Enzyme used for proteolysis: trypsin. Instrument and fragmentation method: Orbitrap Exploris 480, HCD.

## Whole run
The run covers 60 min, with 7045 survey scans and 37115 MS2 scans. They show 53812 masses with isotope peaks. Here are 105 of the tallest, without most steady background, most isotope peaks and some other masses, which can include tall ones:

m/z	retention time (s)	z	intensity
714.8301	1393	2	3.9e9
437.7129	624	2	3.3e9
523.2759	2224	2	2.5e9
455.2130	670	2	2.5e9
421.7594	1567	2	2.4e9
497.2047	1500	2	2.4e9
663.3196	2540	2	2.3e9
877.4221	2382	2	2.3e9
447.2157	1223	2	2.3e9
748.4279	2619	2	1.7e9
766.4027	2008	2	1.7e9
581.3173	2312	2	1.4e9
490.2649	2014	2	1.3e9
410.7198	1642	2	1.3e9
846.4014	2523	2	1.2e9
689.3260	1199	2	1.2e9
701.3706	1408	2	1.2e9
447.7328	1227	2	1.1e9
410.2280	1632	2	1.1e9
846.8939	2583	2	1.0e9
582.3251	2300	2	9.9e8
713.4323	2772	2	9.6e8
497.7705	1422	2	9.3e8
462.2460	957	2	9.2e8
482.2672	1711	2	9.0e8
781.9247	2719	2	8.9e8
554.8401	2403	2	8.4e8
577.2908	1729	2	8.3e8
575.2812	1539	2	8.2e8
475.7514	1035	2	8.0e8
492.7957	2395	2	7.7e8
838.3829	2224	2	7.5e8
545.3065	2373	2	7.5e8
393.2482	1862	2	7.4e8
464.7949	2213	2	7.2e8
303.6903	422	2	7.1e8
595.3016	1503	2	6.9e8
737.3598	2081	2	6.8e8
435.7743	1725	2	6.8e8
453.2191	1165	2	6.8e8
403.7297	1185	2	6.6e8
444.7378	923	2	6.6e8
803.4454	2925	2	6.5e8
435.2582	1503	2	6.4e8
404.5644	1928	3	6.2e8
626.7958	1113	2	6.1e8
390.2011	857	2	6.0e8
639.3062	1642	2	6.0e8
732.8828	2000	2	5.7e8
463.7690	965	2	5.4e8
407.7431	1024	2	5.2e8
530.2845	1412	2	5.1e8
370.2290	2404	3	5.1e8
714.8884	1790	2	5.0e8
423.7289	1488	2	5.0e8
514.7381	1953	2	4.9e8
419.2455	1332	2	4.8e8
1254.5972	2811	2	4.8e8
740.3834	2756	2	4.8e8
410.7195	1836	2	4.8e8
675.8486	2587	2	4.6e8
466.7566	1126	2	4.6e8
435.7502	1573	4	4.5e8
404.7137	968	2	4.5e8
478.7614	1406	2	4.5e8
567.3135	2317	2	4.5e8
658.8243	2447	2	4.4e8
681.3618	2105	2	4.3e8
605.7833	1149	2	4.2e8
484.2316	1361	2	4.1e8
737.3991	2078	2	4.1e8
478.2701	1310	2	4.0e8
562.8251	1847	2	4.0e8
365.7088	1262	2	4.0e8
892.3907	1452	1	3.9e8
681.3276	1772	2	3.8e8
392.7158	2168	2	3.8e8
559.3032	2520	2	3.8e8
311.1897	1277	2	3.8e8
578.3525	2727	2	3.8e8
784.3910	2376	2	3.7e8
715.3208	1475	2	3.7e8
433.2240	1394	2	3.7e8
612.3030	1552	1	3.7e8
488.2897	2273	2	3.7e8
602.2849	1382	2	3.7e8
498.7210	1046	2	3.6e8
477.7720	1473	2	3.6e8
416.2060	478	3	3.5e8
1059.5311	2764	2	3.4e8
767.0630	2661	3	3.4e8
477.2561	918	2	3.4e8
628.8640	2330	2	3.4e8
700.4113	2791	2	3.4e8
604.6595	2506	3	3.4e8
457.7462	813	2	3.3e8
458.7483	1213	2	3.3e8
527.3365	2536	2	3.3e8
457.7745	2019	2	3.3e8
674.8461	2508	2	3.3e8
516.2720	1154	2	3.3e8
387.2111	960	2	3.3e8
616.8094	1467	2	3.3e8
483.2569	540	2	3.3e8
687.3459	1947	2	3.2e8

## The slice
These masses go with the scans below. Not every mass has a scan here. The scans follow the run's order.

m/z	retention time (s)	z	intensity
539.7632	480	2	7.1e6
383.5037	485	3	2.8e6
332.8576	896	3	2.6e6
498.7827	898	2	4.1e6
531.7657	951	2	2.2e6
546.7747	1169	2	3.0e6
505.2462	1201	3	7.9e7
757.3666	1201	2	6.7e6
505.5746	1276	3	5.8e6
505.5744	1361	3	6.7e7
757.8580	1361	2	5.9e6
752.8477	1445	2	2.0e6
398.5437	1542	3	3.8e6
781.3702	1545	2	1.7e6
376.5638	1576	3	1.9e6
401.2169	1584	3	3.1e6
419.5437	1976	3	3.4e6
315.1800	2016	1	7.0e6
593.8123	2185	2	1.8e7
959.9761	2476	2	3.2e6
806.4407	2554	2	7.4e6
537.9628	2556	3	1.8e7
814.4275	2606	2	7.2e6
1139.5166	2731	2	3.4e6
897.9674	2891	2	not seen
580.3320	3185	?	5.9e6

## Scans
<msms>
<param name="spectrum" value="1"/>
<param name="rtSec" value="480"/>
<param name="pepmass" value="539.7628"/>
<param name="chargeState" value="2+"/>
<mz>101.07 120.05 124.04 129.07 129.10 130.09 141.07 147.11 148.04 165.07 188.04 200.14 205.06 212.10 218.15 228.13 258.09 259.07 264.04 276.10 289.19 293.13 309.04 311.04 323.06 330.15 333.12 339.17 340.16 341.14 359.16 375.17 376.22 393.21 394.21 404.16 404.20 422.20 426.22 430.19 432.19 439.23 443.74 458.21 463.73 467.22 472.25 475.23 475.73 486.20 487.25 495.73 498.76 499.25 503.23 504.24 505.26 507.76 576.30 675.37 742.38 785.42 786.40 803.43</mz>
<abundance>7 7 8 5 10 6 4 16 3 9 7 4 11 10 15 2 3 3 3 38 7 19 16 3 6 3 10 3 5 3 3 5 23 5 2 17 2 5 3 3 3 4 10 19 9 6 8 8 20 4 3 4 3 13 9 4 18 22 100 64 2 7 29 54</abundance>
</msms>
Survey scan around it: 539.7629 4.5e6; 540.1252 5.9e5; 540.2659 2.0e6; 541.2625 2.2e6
Fragment assignments: a2+ (101.07) | b2+ (129.07) | y1-H2O+ (129.10) | y1-NH3+ (130.09) | y1+ (147.11) | y2-H2O+ (200.14) | internal GM(+15.99) (205.06) | b3-CH4SO+ (212.10) | y2+ (218.15) | internal QV (228.13) | b3-H2O+ (258.09) | b3+ (276.10) | y3+ (289.19) | internal GM(+15.99)Q (333.12) | b4-CH4SO+ (340.16) | internal M(+15.99)QV (375.17) | y4+ (376.22) | y8-H2O++ (393.21) | b4+ (404.16) | internal GM(+15.99)QV (432.19) | b5-CH4SO+ (439.23) | y9-CH4SO++ (443.74) | y9-NH3++ (467.22) | y10-CH4SO++ (472.25) | a5+ (475.23) | y9++ (475.73) | b5-NH3+ (486.20) | y5-H2O+ (487.25) | y10-NH3++ (495.73) | b5+ (503.23) | y10++ (504.24) | y5+ (505.26) | precursor-CH4SO++ (507.76) | y6+ (576.30) | y7+ (675.37) | y8-H2O+ (785.42) | y8-NH3+ (786.40) | y8+ (803.43)
Best match: AGM(+15.99)QVAESAAK
Match confidence: 99%
Close rivals: n/a

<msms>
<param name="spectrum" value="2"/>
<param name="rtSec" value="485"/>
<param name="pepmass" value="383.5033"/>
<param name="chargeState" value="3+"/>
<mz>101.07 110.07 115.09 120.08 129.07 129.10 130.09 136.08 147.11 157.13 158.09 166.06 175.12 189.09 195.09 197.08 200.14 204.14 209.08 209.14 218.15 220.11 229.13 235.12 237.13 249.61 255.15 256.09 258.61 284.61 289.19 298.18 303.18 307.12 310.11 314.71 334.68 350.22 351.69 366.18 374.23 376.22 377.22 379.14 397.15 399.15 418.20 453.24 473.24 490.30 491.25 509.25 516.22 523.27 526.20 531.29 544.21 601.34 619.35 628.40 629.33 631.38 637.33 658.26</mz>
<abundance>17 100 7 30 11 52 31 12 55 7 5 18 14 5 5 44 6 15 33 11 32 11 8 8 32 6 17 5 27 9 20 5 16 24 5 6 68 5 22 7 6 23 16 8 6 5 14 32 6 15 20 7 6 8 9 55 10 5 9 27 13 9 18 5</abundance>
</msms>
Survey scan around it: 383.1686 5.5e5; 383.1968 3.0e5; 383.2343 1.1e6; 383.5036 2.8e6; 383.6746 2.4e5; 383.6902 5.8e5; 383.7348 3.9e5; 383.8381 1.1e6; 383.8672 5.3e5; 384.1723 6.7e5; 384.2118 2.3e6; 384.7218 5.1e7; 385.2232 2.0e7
Fragment assignments: H immonium (110.07) | F immonium (120.08) | y1-H2O+ (129.10) | y1-NH3+ (130.09) | y1+ (147.11) | y2-H2O+ (200.14) | y2+ (218.15) | y3+ (289.19) | b3+ (310.11) | y4+ (376.22) | b4-H2O+ (379.14) | b4+ (397.15) | y5-H2O+ (473.24) | y5+ (491.25) | a5+ (516.22) | b5-H2O+ (526.20) | b5+ (544.21) | b6+ (658.26)
Best match: GDHSFNDSAAK
Match confidence: 99%
Close rivals: n/a

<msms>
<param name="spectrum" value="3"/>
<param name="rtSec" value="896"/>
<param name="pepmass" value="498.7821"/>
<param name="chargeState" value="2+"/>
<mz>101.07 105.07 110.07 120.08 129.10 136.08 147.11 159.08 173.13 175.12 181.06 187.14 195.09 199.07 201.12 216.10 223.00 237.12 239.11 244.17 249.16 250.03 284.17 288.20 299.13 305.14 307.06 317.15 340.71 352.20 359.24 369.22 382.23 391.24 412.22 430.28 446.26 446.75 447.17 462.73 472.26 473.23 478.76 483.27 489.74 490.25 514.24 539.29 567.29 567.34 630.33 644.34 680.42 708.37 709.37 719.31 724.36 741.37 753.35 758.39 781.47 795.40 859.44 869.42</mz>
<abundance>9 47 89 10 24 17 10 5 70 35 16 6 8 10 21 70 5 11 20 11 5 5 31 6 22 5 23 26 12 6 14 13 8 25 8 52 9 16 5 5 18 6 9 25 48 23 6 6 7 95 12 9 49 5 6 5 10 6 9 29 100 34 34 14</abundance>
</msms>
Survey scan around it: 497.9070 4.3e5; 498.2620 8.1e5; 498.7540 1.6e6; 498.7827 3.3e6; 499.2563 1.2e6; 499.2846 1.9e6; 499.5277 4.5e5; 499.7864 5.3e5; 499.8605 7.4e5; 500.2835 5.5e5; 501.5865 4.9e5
Fragment assignments: Q immonium (101.07) | H immonium (110.07) | y1+ (175.12) | b2-NH3+ (199.07) | b2+ (216.10) | y5++ (284.17) | y2+ (288.20) | b3-H2O+ (299.13) | b3+ (317.15) | y6++ (340.71) | internal TLH (352.20) | y3+ (359.24) | y7-H2O++ (382.23) | y7++ (391.24) | b4-H2O+ (412.22) | y4+ (430.28) | y8-H2O++ (446.26) | y8-NH3++ (446.75) | a5+ (539.29) | b5+ (567.29) | y5+ (567.34) | y6+ (680.42) | b7+ (709.37) | y7+ (781.47)
Best match: SQTLHAALR
Match confidence: 99%
Close rivals: n/a

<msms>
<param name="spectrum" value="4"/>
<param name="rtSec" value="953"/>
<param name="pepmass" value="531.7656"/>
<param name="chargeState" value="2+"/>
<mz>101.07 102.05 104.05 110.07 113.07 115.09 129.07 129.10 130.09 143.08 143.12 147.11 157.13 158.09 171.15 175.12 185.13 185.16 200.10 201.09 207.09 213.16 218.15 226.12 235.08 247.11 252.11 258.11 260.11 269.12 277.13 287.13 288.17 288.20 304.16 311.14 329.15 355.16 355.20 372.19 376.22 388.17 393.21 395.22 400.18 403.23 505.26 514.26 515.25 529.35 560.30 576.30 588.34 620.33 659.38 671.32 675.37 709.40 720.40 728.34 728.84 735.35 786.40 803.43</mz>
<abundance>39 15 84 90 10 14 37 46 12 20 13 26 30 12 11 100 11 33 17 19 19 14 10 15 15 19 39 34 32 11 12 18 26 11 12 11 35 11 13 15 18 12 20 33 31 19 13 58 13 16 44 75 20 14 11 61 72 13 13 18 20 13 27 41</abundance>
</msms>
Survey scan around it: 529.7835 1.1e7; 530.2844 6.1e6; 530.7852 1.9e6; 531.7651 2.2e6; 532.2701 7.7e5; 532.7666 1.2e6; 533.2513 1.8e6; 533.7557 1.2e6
Against scan 1, the neutral mass is about 15.99 Da lighter. Shared peaks include scan 1's b2+, y1+, y2+, y4+, y5+, y6+, y7+ and y8+. Shifted by that mass: that scan's b3+ to 260.11, b4+ to 388.17.
Fragment assignments: a2+ (101.07) | E immonium (102.05) | M immonium (104.05) | b2+ (129.07) | y1-H2O+ (129.10) | y1-NH3+ (130.09) | y1+ (147.11) | y2+ (218.15) | b3+ (260.11) | y4+ (376.22) | b4+ (388.17) | y8-H2O++ (393.21) | y5+ (505.26) | y6+ (576.30) | y7+ (675.37) | y8-NH3+ (786.40) | y8+ (803.43)
Best match: AGMQVAESAAK
Match confidence: 99%
Close rivals: n/a

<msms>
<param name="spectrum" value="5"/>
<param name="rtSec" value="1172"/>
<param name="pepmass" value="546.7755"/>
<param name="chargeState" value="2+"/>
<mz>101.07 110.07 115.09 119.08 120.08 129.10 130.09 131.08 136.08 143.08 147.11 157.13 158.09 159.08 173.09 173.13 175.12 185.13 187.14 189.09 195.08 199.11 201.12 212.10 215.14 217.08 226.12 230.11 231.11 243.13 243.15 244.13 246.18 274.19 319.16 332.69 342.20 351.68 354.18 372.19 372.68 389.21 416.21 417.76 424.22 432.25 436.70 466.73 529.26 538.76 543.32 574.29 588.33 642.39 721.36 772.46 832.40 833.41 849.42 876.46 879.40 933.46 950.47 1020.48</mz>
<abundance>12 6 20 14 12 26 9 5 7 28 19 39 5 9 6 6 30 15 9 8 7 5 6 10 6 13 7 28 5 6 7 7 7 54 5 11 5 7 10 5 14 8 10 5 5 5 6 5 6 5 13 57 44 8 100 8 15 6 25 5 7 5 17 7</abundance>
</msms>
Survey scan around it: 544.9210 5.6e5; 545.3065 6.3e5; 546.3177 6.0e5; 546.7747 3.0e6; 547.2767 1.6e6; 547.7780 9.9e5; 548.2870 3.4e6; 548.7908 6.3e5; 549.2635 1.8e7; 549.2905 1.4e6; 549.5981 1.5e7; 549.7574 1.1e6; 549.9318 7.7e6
Fragment assignments: Q immonium (101.07) | a2+ (115.09) | F immonium (120.08) | b2+ (143.08) | y1-NH3+ (158.09) | internal AT (173.09) | y1+ (175.12) | internal TQ-H2O (212.10) | b3-H2O+ (226.12) | internal TQ (230.11) | b3+ (244.13) | y2+ (274.19) | b4-H2O+ (354.18) | b4+ (372.19) | y3+ (389.21) | y7-H2O++ (416.21) | y8-H2O++ (466.73) | y5+ (574.29) | y6+ (721.36) | y7-NH3+ (832.40) | y7+ (849.42) | y8+ (950.47)
Best match: AATQFGQDVR
Match confidence: 99%
Close rivals: n/a

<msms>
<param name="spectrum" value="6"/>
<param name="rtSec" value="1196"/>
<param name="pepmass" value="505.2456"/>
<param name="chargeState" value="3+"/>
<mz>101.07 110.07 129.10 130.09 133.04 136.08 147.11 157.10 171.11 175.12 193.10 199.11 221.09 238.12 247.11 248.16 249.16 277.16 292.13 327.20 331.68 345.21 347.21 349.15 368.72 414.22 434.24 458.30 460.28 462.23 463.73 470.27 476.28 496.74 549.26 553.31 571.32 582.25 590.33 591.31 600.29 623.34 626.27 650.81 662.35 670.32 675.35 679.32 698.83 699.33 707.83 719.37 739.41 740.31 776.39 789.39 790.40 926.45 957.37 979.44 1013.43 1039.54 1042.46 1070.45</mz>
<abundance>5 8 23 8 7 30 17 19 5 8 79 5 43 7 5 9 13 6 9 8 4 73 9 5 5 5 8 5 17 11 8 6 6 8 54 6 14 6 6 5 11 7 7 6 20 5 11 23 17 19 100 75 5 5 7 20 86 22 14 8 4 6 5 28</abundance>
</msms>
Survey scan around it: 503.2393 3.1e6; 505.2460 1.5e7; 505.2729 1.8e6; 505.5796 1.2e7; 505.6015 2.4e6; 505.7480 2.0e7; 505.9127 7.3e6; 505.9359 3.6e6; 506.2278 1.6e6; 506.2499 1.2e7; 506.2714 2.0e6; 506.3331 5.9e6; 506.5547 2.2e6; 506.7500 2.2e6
Fragment assignments: H immonium (110.07) | a2+ (129.10) | y1-NH3+ (130.09) | C(cam) immonium (133.04) | y1+ (147.11) | b2+ (157.10) | y2+ (248.16) | y3-H2O+ (327.20) | y3+ (345.21) | y4+ (458.30) | y8++ (463.73) | y10++ (600.29) | y11++ (650.81) | y12-H2O++ (670.32) | y6+ (675.35) | y12++ (679.32) | y13-H2O++ (698.83) | y13-NH3++ (699.33) | y13++ (707.83) | y7+ (789.39) | y8+ (926.45) | y9+ (1039.54)
Best match: VGGTC(+57.02)LHNGC(+57.02)IPTK
Match confidence: 99%
Close rivals: n/a
Probably co-isolated: RAEITPANADTVTR (3+), giving y1+ (175.12) | b4+ (470.27) | y4+ (476.28) | b5+ (571.32) | y5+ (591.31) | y6+ (662.35) | b7+ (739.41) | y7+ (776.39)

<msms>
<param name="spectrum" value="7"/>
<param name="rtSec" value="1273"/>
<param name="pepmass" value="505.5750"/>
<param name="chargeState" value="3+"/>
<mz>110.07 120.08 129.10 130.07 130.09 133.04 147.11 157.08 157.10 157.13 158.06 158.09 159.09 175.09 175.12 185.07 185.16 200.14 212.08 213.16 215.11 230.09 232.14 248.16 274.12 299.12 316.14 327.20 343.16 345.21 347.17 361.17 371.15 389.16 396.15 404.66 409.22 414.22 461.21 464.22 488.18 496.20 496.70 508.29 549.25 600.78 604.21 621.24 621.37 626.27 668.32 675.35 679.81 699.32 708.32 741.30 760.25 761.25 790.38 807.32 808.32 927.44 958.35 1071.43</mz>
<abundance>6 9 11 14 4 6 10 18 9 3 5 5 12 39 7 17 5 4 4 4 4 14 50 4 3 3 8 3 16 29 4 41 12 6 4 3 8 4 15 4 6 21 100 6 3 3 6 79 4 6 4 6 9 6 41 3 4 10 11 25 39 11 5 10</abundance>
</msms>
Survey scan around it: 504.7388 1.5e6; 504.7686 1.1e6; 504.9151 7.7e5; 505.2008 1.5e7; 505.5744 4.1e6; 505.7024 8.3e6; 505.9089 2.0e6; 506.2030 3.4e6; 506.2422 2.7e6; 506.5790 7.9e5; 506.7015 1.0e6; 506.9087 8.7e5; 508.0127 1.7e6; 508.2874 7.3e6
Compared with scan 6, this peptide measures about 0.99 Da heavier. Shared peaks include scan 6's b2+, y1+, y2+, y3+ and y6+. Shifted by that mass, divided by the ion's charge: that scan's y7+ to 790.38, y8+ to 927.44, y8++ to 464.22, y10++ to 600.78, y12++ to 679.81.
Fragment assignments: H immonium (110.07) | a2+ (129.10) | y1-NH3+ (130.09) | C(cam) immonium (133.04) | y1+ (147.11) | b2+ (157.10) | y2+ (248.16) | y3-H2O+ (327.20) | y3+ (345.21) | y8++ (464.22) | y10++ (600.78) | y6+ (675.35) | y12++ (679.81) | y13-H2O++ (699.32) | y13++ (708.32) | y7+ (790.38) | y8+ (927.44)
Best match: VGGTC(+57.02)LHN(+0.98)GC(+57.02)IPTK
Match confidence: 99%
Close rivals: n/a

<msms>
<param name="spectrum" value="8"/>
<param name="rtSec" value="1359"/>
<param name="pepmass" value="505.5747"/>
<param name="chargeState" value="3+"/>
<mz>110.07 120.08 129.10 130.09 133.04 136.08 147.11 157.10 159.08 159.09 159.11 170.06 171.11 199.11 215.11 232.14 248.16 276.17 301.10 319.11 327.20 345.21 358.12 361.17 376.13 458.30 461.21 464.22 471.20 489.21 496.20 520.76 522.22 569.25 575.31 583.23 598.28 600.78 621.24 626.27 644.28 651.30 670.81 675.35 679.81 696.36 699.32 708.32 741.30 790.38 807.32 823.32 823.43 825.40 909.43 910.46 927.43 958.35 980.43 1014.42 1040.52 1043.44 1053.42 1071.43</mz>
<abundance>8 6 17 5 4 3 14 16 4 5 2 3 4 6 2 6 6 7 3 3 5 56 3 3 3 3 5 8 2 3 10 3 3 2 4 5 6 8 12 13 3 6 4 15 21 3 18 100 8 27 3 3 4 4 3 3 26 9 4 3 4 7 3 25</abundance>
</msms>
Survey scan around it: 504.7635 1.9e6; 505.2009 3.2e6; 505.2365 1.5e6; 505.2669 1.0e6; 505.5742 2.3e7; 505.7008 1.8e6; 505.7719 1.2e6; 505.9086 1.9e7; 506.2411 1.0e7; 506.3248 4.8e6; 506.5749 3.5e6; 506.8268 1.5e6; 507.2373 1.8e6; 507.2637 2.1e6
The same precursor as scan 7. Shared peaks include scan 7's y3+, y6+, y7+, y8+, y8++, y10++, y12++ and y13++.
Fragment assignments: H immonium (110.07) | a2+ (129.10) | y1-NH3+ (130.09) | C(cam) immonium (133.04) | y1+ (147.11) | b2+ (157.10) | internal GT (159.08) | internal PT-CO (171.11) | internal PT (199.11) | y2+ (248.16) | internal GTC(+57.02)-H2O (301.10) | internal GTC(+57.02) (319.11) | y3-H2O+ (327.20) | y3+ (345.21) | internal GGTC(+57.02) (376.13) | y4+ (458.30) | y8++ (464.22) | y9++ (520.76) | y10++ (600.78) | y11++ (651.30) | y12-H2O++ (670.81) | y6+ (675.35) | y12++ (679.81) | y13-H2O++ (699.32) | y13++ (708.32) | y7+ (790.38) | y8-H2O+ (909.43) | y8+ (927.43) | y9+ (1040.52)
Best match: VGGTC(+57.02)LHN(+0.98)GC(+57.02)IPTK
Match confidence: 99%
Close rivals: n/a

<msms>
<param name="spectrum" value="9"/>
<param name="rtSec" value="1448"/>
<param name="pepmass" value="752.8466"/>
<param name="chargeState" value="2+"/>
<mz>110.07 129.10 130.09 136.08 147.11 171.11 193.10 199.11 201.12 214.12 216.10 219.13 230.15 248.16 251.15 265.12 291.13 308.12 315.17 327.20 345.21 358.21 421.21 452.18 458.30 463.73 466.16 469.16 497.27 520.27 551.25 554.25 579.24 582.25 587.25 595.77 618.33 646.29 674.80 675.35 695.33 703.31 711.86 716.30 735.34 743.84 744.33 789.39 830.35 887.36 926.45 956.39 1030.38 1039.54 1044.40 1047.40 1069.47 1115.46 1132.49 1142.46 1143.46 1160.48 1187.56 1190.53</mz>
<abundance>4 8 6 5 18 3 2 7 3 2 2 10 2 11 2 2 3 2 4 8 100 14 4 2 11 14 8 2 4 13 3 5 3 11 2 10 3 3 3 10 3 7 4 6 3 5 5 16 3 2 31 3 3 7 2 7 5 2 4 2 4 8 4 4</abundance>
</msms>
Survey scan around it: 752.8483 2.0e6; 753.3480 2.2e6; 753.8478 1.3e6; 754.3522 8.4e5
Relative to scan 6, the neutral mass is about 9.04 Da lighter. The peaks in common include that scan's y2+, y3+, y4+, y6+, y7+, y8+, y8++ and y9+. Moved by the same mass, divided by the ion's charge: scan 6's y10++ to 595.77, y11++ to 646.29, y12++ to 674.80, y13++ to 703.31.
Fragment assignments: H immonium (110.07) | a2+ (129.10) | y1-NH3+ (130.09) | y1+ (147.11) | internal PT-CO (171.11) | internal PT (199.11) | b3+ (214.12) | internal GGT (216.10) | y2-H2O+ (230.15) | y2+ (248.16) | internal LH (251.15) | b4+ (315.17) | y3-H2O+ (327.20) | y3+ (345.21) | y4+ (458.30) | y8++ (463.73) | b5+ (466.16) | internal HNGC(+57.02) (469.16) | y9++ (520.27) | a6+ (551.25) | b6+ (579.24) | y10-NH3++ (587.25) | y10++ (595.77) | y5+ (618.33) | y11++ (646.29) | y12++ (674.80) | y6+ (675.35) | y13++ (703.31) | b7+ (716.30) | precursor-H2O++ (743.84) | precursor-NH3++ (744.33) | y7+ (789.39) | b8+ (830.35) | b9+ (887.36) | y8+ (926.45) | b10-NH3+ (1030.38) | y9+ (1039.54) | b10+ (1047.40) | a11+ (1132.49) | b11-NH3+ (1143.46) | b11+ (1160.48) | y10+ (1190.53)
Best match: VGGTC(+47.98)LHNGC(+57.02)IPTK
Match confidence: 90%
Close rivals: n/a

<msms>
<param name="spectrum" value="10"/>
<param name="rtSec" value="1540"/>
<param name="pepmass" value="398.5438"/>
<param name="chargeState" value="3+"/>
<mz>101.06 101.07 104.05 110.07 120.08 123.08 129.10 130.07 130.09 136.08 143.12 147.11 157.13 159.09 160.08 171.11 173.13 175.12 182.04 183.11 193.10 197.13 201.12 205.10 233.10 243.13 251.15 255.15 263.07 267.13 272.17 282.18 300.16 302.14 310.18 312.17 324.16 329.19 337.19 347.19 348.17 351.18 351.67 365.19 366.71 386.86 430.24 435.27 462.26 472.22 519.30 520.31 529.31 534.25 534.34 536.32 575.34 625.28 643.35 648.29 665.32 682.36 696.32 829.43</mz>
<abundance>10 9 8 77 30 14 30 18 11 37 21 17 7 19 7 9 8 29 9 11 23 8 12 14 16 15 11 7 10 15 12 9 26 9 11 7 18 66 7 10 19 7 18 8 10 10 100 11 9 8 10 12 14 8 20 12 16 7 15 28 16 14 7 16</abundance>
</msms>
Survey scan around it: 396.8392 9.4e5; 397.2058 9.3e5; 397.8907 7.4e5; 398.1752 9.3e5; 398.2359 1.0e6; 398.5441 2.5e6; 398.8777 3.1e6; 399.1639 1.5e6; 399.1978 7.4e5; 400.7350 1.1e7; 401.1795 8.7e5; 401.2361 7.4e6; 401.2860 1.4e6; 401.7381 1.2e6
Fragment assignments: a1+ (101.07) | H immonium (110.07) | W immonium (159.09) | internal VT-CO (173.13) | y1+ (175.12) | internal VT-H2O (183.11) | internal VT (201.12) | y2-NH3+ (255.15) | b4-H2O++ (267.13) | y2+ (272.17) | y3-NH3+ (312.17) | b5-H2O++ (324.16) | y3+ (329.19) | b3-H2O+ (347.19) | b3-NH3+ (348.17) | b3+ (365.19) | y4+ (430.24) | y5+ (529.31) | b4-NH3+ (534.25) | y6+ (643.35) | b5-NH3+ (648.29) | b5+ (665.32) | y7+ (829.43)
Best match: QVHWNVTGPR
Match confidence: 99%
Close rivals: n/a

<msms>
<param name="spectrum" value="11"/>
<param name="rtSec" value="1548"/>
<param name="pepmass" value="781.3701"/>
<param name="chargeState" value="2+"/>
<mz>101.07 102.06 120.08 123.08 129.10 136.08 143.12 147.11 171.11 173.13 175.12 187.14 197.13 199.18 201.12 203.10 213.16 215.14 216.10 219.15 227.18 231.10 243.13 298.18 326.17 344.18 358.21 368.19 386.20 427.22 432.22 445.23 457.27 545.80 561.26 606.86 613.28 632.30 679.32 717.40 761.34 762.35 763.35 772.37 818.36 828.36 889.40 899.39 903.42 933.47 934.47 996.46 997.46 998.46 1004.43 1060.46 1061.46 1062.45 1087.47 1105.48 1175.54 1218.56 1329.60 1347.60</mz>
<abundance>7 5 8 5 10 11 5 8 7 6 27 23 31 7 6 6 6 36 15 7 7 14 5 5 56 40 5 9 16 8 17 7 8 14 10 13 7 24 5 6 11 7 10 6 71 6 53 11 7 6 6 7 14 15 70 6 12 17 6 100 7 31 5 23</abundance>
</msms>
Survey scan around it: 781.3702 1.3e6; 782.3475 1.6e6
Fragment assignments: E immonium (102.06) | y1+ (175.12) | a2+ (187.14) | b2-H2O+ (197.13) | internal TE-CO (203.10) | b2+ (215.14) | internal TE (231.10) | internal EL (243.13) | b3-H2O+ (326.17) | b3+ (344.18) | y4+ (432.22) | internal TELT (445.23) | b4+ (457.27) | y5+ (561.26) | y6+ (632.30) | y7+ (761.34) | precursor-H2O++ (772.37) | y8+ (818.36) | y9+ (889.40) | y10+ (1004.43) | y11-H2O+ (1087.47) | y11+ (1105.48) | y12+ (1218.56) | y13-H2O+ (1329.60) | y13+ (1347.60)
Best match: ITELTDAGEAEGAER
Match confidence: 99%
Close rivals: n/a

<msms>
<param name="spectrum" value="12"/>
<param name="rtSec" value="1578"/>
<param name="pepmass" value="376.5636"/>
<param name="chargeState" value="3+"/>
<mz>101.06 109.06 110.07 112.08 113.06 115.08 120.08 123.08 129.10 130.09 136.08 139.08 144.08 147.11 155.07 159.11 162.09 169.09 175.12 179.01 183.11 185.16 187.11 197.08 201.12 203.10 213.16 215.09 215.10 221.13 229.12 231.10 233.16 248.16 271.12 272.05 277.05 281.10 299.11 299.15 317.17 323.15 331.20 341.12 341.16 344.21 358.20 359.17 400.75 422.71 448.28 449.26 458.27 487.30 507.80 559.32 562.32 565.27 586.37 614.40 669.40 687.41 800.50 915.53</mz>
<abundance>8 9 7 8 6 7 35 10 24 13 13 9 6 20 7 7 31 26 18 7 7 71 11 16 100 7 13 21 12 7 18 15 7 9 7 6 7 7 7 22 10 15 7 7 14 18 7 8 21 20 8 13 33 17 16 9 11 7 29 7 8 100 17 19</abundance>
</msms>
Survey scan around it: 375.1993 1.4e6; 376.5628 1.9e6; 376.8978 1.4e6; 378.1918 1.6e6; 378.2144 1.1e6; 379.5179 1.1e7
Fragment assignments: y2-NH3++ (109.06) | y1-H2O+ (129.10) | y1-NH3+ (130.09) | y1+ (147.11) | internal TV-H2O (183.11) | a2+ (185.16) | internal VD-CO (187.11) | internal TV (201.12) | b2+ (213.16) | internal VD (215.10) | internal DL (229.12) | y3+ (331.20) | y6++ (344.21) | y7++ (400.75) | y8-H2O++ (449.26) | y8++ (458.27) | y4+ (487.30) | y9++ (507.80) | y5+ (586.37) | y6-H2O+ (669.40) | y6+ (687.41) | y7+ (800.50) | y8+ (915.53)
Best match: LVDLTVRPSK
Match confidence: 99%
Close rivals: n/a

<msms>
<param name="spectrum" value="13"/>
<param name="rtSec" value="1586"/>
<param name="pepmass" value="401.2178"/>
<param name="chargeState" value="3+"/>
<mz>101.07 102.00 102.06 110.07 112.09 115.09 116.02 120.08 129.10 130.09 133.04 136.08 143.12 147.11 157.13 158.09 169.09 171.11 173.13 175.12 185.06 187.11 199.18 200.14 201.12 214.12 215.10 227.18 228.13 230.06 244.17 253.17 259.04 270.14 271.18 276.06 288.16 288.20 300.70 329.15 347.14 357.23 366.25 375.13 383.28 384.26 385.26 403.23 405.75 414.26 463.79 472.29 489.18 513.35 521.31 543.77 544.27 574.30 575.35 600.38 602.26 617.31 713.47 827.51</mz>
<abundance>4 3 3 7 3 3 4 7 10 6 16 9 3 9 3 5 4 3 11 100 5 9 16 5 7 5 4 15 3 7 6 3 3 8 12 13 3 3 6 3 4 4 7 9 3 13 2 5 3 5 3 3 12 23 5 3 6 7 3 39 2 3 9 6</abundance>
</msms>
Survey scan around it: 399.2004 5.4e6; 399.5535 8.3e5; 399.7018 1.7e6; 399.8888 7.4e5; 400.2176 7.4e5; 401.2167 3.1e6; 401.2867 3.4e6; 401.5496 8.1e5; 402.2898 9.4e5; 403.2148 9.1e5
Fragment assignments: R-NH3 immonium (112.09) | y1-H2O+ (129.10) | y1-NH3+ (130.09) | a1+ (133.04) | y1+ (147.11) | y2+ (244.17) | b2+ (276.06) | y5++ (300.70) | internal DVN (329.15) | a3+ (347.14) | internal SLR (357.23) | b3+ (375.13) | y7-NH3++ (405.75) | y7++ (414.26) | y8++ (463.79) | b4+ (489.18) | y4+ (513.35) | y9++ (521.31) | y5+ (600.38) | b5+ (602.26) | y6+ (713.47) | y7+ (827.51)
Best match: C(+57.02)DVNLSLRPK
Match confidence: 99%
Close rivals: n/a

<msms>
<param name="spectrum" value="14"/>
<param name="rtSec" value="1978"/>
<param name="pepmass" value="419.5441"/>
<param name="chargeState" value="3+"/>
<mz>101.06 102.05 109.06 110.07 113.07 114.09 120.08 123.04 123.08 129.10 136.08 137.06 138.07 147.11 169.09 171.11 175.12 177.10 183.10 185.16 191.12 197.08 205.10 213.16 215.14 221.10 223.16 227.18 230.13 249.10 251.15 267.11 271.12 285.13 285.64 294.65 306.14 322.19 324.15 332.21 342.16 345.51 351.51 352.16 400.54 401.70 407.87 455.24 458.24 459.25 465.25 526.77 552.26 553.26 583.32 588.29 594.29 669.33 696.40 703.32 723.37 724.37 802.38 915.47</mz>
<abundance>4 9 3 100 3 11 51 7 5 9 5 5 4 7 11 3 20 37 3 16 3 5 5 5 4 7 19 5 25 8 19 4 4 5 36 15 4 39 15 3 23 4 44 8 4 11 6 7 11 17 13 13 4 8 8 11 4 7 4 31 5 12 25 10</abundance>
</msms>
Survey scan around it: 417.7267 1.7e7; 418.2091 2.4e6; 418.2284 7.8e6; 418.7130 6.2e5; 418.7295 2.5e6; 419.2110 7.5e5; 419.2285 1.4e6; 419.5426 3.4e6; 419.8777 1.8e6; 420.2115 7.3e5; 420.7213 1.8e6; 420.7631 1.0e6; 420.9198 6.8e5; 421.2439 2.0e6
Fragment assignments: E immonium (102.05) | H immonium (110.07) | F immonium (120.08) | y1+ (175.12) | a2+ (177.10) | internal LV-CO (185.16) | b2+ (205.10) | internal LV (213.16) | internal HL-CO (223.16) | y3++ (230.13) | internal EH-H2O (249.10) | internal HL (251.15) | internal EH (267.11) | internal FH (285.13) | y4-H2O++ (285.64) | y4++ (294.65) | y2+ (322.19) | b3-H2O+ (324.15) | b3+ (342.16) | y8+++ (351.51) | y5++ (352.16) | y9+++ (400.54) | y6++ (401.70) | b4+ (455.24) | y7++ (458.24) | y3+ (459.25) | internal HLVD (465.25) | y8++ (526.77) | y4+ (588.29) | b6+ (669.33) | y5+ (703.32) | y6+ (802.38) | y7+ (915.47)
Best match: GFHLVDEHFR
Match confidence: 99%
Close rivals: n/a

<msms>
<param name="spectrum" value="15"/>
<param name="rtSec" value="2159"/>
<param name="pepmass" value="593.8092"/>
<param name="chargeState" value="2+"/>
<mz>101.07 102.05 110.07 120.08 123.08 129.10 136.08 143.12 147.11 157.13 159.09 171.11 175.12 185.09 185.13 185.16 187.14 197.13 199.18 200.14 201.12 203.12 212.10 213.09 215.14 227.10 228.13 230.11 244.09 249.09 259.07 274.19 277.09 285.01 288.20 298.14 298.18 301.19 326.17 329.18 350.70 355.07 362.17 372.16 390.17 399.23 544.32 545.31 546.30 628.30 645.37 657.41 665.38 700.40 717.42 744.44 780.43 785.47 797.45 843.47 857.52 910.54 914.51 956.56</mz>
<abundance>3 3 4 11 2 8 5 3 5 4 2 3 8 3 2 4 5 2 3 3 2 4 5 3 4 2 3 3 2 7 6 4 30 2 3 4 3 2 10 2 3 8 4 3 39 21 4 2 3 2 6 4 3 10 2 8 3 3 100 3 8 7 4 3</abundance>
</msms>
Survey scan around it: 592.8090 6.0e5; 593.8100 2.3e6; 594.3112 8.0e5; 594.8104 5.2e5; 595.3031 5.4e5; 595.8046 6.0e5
Fragment assignments: E immonium (102.05) | y1+ (175.12) | internal LS (201.12) | b2-CH4SO+ (213.09) | a2+ (249.09) | b2-H2O+ (259.07) | y2+ (274.19) | b2+ (277.09) | internal PLS (298.18) | b3-CH4SO+ (326.17) | y6++ (350.70) | a3+ (362.17) | b3-H2O+ (372.16) | b3+ (390.17) | y7++ (399.23) | y6+ (700.40) | y7-NH3+ (780.43) | y7+ (797.45) | y8+ (910.54)
Best match: M(+15.99)EIPPLSEVR
Match confidence: 99%
Close rivals: n/a

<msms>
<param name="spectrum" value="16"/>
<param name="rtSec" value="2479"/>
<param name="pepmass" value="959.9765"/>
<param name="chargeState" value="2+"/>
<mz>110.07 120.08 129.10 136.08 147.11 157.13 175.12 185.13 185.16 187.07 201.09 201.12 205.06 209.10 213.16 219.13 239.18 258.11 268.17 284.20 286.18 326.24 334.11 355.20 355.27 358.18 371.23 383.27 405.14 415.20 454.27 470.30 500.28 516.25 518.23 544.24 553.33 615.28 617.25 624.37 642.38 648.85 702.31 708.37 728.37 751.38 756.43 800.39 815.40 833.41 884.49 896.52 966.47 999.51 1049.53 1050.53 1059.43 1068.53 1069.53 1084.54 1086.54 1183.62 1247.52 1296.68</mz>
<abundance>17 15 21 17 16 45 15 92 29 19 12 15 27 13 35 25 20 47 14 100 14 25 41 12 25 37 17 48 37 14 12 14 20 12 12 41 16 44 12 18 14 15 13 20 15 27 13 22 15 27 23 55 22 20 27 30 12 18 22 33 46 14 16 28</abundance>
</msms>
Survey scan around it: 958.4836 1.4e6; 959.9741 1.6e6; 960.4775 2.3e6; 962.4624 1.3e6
Fragment assignments: a2+ (157.13) | b2+ (185.13) | y2-H2O+ (201.12) | y2+ (219.13) | internal GEA (258.11) | internal VVS-H2O (268.17) | b3+ (284.20) | internal VVS (286.18) | internal M(+15.99)GE (334.11) | a4+ (355.27) | internal PLM(+15.99) (358.18) | b4+ (383.27) | internal M(+15.99)GEA (405.14) | internal PLM(+15.99)G (415.20) | b5+ (470.30) | internal PLM(+15.99)GE (544.24) | b6-H2O+ (553.33) | internal PLM(+15.99)GEA (615.28) | b7-H2O+ (624.37) | b7+ (642.38) | b8+ (756.43) | y8-H2O+ (815.40) | y8+ (833.41) | b9+ (884.49) | b10+ (999.51) | b11-H2O+ (1068.53) | b11-NH3+ (1069.53) | b11+ (1086.54) | b13+ (1296.68)
Best match: LAVVSTANQDSPLM(+15.99)GEAIS
Match confidence: 99%
Close rivals: n/a

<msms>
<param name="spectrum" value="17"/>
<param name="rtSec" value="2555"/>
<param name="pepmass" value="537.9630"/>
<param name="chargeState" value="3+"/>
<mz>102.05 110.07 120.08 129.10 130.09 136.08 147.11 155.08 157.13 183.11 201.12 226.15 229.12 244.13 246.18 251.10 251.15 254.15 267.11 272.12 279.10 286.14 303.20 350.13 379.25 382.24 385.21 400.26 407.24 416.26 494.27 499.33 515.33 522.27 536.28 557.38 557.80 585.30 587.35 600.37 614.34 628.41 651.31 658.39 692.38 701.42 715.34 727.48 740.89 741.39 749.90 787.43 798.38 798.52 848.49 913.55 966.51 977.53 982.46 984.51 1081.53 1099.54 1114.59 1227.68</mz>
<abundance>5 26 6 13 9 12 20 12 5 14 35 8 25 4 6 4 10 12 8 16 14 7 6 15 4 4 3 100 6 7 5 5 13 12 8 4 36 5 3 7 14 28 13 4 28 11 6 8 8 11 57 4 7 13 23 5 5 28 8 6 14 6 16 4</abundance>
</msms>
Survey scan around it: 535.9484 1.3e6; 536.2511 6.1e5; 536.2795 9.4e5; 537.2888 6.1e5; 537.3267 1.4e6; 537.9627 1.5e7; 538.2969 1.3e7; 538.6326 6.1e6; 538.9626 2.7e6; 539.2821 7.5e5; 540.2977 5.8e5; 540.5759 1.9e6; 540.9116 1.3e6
Fragment assignments: E immonium (102.05) | H immonium (110.07) | F immonium (120.08) | y1-H2O+ (129.10) | y1-NH3+ (130.09) | y1+ (147.11) | internal PG (155.08) | a2+ (201.12) | b2+ (229.12) | y2+ (246.18) | internal LH (251.15) | internal VPG (254.15) | internal HE (267.11) | internal DGV (272.12) | b3+ (286.14) | y3+ (303.20) | y4-H2O+ (382.24) | b4+ (385.21) | y4+ (400.26) | internal GVLH (407.24) | y5+ (499.33) | y10++ (557.80) | y6+ (600.37) | y11++ (614.34) | y13++ (692.38) | y7+ (701.42) | y14-H2O++ (740.89) | y14-H2O++ isotope (741.39) | y14++ (749.90) | y8+ (848.49) | y9+ (977.53) | y10+ (1114.59) | y11+ (1227.68)
Best match: IDGVLHEFTTVPGVK
Match confidence: 99%
Close rivals: n/a

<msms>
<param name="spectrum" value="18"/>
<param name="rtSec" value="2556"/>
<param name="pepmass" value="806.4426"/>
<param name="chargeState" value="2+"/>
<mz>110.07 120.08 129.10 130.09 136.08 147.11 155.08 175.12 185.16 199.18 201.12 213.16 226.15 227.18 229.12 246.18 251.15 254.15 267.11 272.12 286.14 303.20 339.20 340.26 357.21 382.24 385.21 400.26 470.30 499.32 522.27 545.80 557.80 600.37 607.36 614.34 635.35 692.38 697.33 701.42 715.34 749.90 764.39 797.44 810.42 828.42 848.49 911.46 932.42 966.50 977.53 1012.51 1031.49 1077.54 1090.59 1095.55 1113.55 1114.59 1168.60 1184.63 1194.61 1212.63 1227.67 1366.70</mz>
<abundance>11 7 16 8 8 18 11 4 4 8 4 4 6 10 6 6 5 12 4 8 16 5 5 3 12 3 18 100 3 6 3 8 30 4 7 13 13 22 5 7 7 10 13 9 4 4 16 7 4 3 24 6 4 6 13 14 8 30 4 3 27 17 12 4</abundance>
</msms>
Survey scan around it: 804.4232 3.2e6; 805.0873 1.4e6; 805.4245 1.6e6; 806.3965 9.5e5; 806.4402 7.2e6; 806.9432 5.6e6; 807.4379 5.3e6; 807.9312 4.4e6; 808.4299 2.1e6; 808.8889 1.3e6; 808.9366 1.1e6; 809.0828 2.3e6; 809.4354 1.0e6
The same neutral mass as scan 17, in a different charge state and at about the same time. Recurring here: that scan's y8+, y9+, y10+, y10++, y11+, y11++, y13++ and y14++.
Fragment assignments: H immonium (110.07) | F immonium (120.08) | y1-H2O+ (129.10) | y1-NH3+ (130.09) | y1+ (147.11) | internal PG (155.08) | internal VL-CO (185.16) | a2+ (201.12) | internal VL (213.16) | b2+ (229.12) | y2+ (246.18) | internal LH (251.15) | internal VPG (254.15) | internal HE (267.11) | internal DGV (272.12) | b3+ (286.14) | y3+ (303.20) | a4+ (357.21) | y4-H2O+ (382.24) | b4+ (385.21) | y4+ (400.26) | y5+ (499.32) | y10++ (557.80) | y6+ (600.37) | a6+ (607.36) | y11++ (614.34) | b6+ (635.35) | y13++ (692.38) | y7+ (701.42) | y14++ (749.90) | b7+ (764.39) | precursor-H2O++ (797.44) | y8+ (848.49) | b8+ (911.46) | y9+ (977.53) | b9+ (1012.51) | b10-H2O+ (1095.55) | b10+ (1113.55) | y10+ (1114.59) | a11+ (1184.63) | b11-H2O+ (1194.61) | b11+ (1212.63) | y11+ (1227.67) | b13+ (1366.70)
Best match: IDGVLHEFTTVPGVK
Match confidence: 99%
Close rivals: n/a

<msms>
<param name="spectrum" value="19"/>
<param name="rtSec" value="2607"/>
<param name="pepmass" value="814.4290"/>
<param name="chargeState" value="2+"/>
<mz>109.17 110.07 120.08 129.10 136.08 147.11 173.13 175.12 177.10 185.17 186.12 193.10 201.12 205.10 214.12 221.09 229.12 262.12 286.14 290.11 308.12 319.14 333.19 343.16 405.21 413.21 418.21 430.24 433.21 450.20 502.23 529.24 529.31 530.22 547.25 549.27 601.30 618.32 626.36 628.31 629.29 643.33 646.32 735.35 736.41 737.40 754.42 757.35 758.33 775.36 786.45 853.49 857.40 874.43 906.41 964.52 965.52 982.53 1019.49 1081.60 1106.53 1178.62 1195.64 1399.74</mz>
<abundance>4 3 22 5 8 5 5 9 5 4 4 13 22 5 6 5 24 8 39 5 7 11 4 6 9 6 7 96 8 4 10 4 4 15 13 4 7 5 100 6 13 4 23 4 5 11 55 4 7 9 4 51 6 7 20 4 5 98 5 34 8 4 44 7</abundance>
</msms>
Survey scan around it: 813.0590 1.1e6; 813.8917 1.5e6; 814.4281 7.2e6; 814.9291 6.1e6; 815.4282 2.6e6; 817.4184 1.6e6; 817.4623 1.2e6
Fragment assignments: F immonium (120.08) | y1+ (175.12) | internal GF-CO (177.10) | internal NV-CO (186.12) | a2+ (201.12) | internal GF (205.10) | internal NV (214.12) | b2+ (229.12) | internal FN (262.12) | b3+ (286.14) | internal GFN (319.14) | y3+ (333.19) | internal NVE (343.16) | a4+ (405.21) | y4-NH3+ (413.21) | internal GFNV (418.21) | y4+ (430.24) | b4+ (433.21) | b5-H2O+ (529.24) | y5+ (529.31) | b5-NH3+ (530.22) | b5+ (547.25) | a6+ (618.32) | y6+ (626.36) | b6-H2O+ (628.31) | b6-NH3+ (629.29) | b6+ (646.32) | y7-H2O+ (736.41) | y7-NH3+ (737.40) | y7+ (754.42) | b7-H2O+ (757.35) | b7-NH3+ (758.33) | b7+ (775.36) | y8+ (853.49) | b8-NH3+ (857.40) | b8+ (874.43) | y9-H2O+ (964.52) | y9+ (982.53) | y10+ (1081.60) | y11-NH3+ (1178.62) | y11+ (1195.64) | y13+ (1399.74)
Best match: DLGFNVEVQPVPGTR
Match confidence: 99%
Close rivals: n/a

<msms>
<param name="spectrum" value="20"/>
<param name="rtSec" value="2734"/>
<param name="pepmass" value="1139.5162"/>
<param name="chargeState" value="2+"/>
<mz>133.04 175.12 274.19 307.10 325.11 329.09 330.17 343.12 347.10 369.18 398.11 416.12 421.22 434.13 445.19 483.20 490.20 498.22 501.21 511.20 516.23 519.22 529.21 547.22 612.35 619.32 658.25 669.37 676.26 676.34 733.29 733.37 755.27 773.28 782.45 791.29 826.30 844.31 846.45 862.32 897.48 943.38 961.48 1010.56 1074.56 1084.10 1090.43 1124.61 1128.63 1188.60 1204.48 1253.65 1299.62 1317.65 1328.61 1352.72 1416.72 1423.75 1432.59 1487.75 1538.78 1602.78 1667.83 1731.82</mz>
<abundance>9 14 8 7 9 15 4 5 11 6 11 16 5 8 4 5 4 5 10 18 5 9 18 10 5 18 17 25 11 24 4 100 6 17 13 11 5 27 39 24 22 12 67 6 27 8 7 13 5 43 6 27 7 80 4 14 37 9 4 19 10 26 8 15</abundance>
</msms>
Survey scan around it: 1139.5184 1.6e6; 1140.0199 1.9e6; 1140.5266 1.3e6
Fragment assignments: C(cam) immonium (133.04) | y1+ (175.12) | y2+ (274.19) | b3-H2O+ (329.09) | internal SLE (330.17) | b3+ (347.10) | b4-H2O+ (416.12) | y3+ (421.22) | b4+ (434.13) | internal SLED (445.19) | internal C(+57.02)SLE (490.20) | a5+ (519.22) | b5-H2O+ (529.21) | b5+ (547.22) | y6-CH4SO+ (612.35) | y5+ (619.32) | b6-H2O+ (658.25) | y7-CH4SO+ (669.37) | b6+ (676.26) | y6+ (676.34) | y7+ (733.37) | b7-H2O+ (773.28) | y8-CH4SO+ (782.45) | b7+ (791.29) | b8-H2O+ (844.31) | y8+ (846.45) | b8+ (862.32) | y9-CH4SO+ (897.48) | b9-H2O+ (943.38) | y9+ (961.48) | y10-CH4SO+ (1010.56) | y10+ (1074.56) | b10+ (1090.43) | y11-CH4SO+ (1124.61) | y11+ (1188.60) | b11+ (1204.48) | y12-CH4SO+ (1253.65) | y12+ (1317.65) | y13-CH4SO+ (1352.72) | y13+ (1416.72) | y14-CH4SO+ (1423.75) | b13+ (1432.59) | y14+ (1487.75) | y15-CH4SO+ (1538.78) | y15+ (1602.78) | y16-CH4SO+ (1667.83) | y16+ (1731.82)
Best match: EGC(+57.02)SLEDAVENIDIGGPTM(+15.99)VR
Match confidence: 99%
Close rivals: n/a

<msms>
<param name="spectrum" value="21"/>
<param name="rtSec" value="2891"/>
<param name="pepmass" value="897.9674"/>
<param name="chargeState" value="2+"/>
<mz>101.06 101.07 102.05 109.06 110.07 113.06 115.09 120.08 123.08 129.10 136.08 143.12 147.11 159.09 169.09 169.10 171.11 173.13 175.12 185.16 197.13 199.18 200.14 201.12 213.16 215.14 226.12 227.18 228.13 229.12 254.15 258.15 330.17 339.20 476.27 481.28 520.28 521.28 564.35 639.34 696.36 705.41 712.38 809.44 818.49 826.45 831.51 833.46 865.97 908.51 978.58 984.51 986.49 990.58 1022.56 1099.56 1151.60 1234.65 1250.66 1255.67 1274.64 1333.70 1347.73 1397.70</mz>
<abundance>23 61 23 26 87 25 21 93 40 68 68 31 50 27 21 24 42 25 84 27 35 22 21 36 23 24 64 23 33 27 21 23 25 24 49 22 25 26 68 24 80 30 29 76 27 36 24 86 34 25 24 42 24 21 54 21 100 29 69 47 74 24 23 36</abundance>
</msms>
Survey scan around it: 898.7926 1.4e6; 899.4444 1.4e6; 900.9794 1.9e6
Fragment assignments: E immonium (102.05) | a2+ (129.10) | Y immonium (136.08) | y1+ (147.11) | internal GLG (228.13) | y2-H2O+ (258.15) | internal SLE (330.17) | y4+ (476.27) | b6-CH4SO+ (481.28) | y5+ (639.34) | y6+ (696.36) | y7+ (809.44) | precursor-CH4SO++ (865.97) | y8+ (908.51) | b10+ (986.49) | y9+ (1022.56) | y10+ (1151.60) | y11+ (1250.66) | b13-CH4SO+ (1255.67) | y12-CH4SO+ (1333.70) | y12+ (1397.70)
Best match: VGLGAM(+15.99)VENVLGYSLEK
Match confidence: 99%
Close rivals: n/a

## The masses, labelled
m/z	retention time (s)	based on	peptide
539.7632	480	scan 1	AGM(+15.99)QVAESAAK
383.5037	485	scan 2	GDHSFNDSAAK
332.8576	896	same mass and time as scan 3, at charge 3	SQTLHAALR
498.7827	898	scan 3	SQTLHAALR
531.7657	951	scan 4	AGMQVAESAAK
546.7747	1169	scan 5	AATQFGQDVR
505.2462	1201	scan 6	VGGTC(+57.02)LHNGC(+57.02)IPTK
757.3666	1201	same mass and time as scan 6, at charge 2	VGGTC(+57.02)LHNGC(+57.02)IPTK
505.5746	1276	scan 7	VGGTC(+57.02)LHN(+0.98)GC(+57.02)IPTK
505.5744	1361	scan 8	VGGTC(+57.02)LHN(+0.98)GC(+57.02)IPTK
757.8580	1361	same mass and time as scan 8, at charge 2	VGGTC(+57.02)LHN(+0.98)GC(+57.02)IPTK
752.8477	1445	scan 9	VGGTC(+47.98)LHNGC(+57.02)IPTK
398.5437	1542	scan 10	QVHWNVTGPR
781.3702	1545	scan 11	ITELTDAGEAEGAER
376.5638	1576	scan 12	LVDLTVRPSK
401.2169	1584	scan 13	C(+57.02)DVNLSLRPK
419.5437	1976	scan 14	GFHLVDEHFR
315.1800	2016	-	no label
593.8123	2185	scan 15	M(+15.99)EIPPLSEVR
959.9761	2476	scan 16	LAVVSTANQDSPLM(+15.99)GEAIS
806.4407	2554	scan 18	IDGVLHEFTTVPGVK
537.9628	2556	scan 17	IDGVLHEFTTVPGVK
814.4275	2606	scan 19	DLGFNVEVQPVPGTR
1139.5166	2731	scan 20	EGC(+57.02)SLEDAVENIDIGGPTM(+15.99)VR
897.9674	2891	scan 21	VGLGAM(+15.99)VENVLGYSLEK
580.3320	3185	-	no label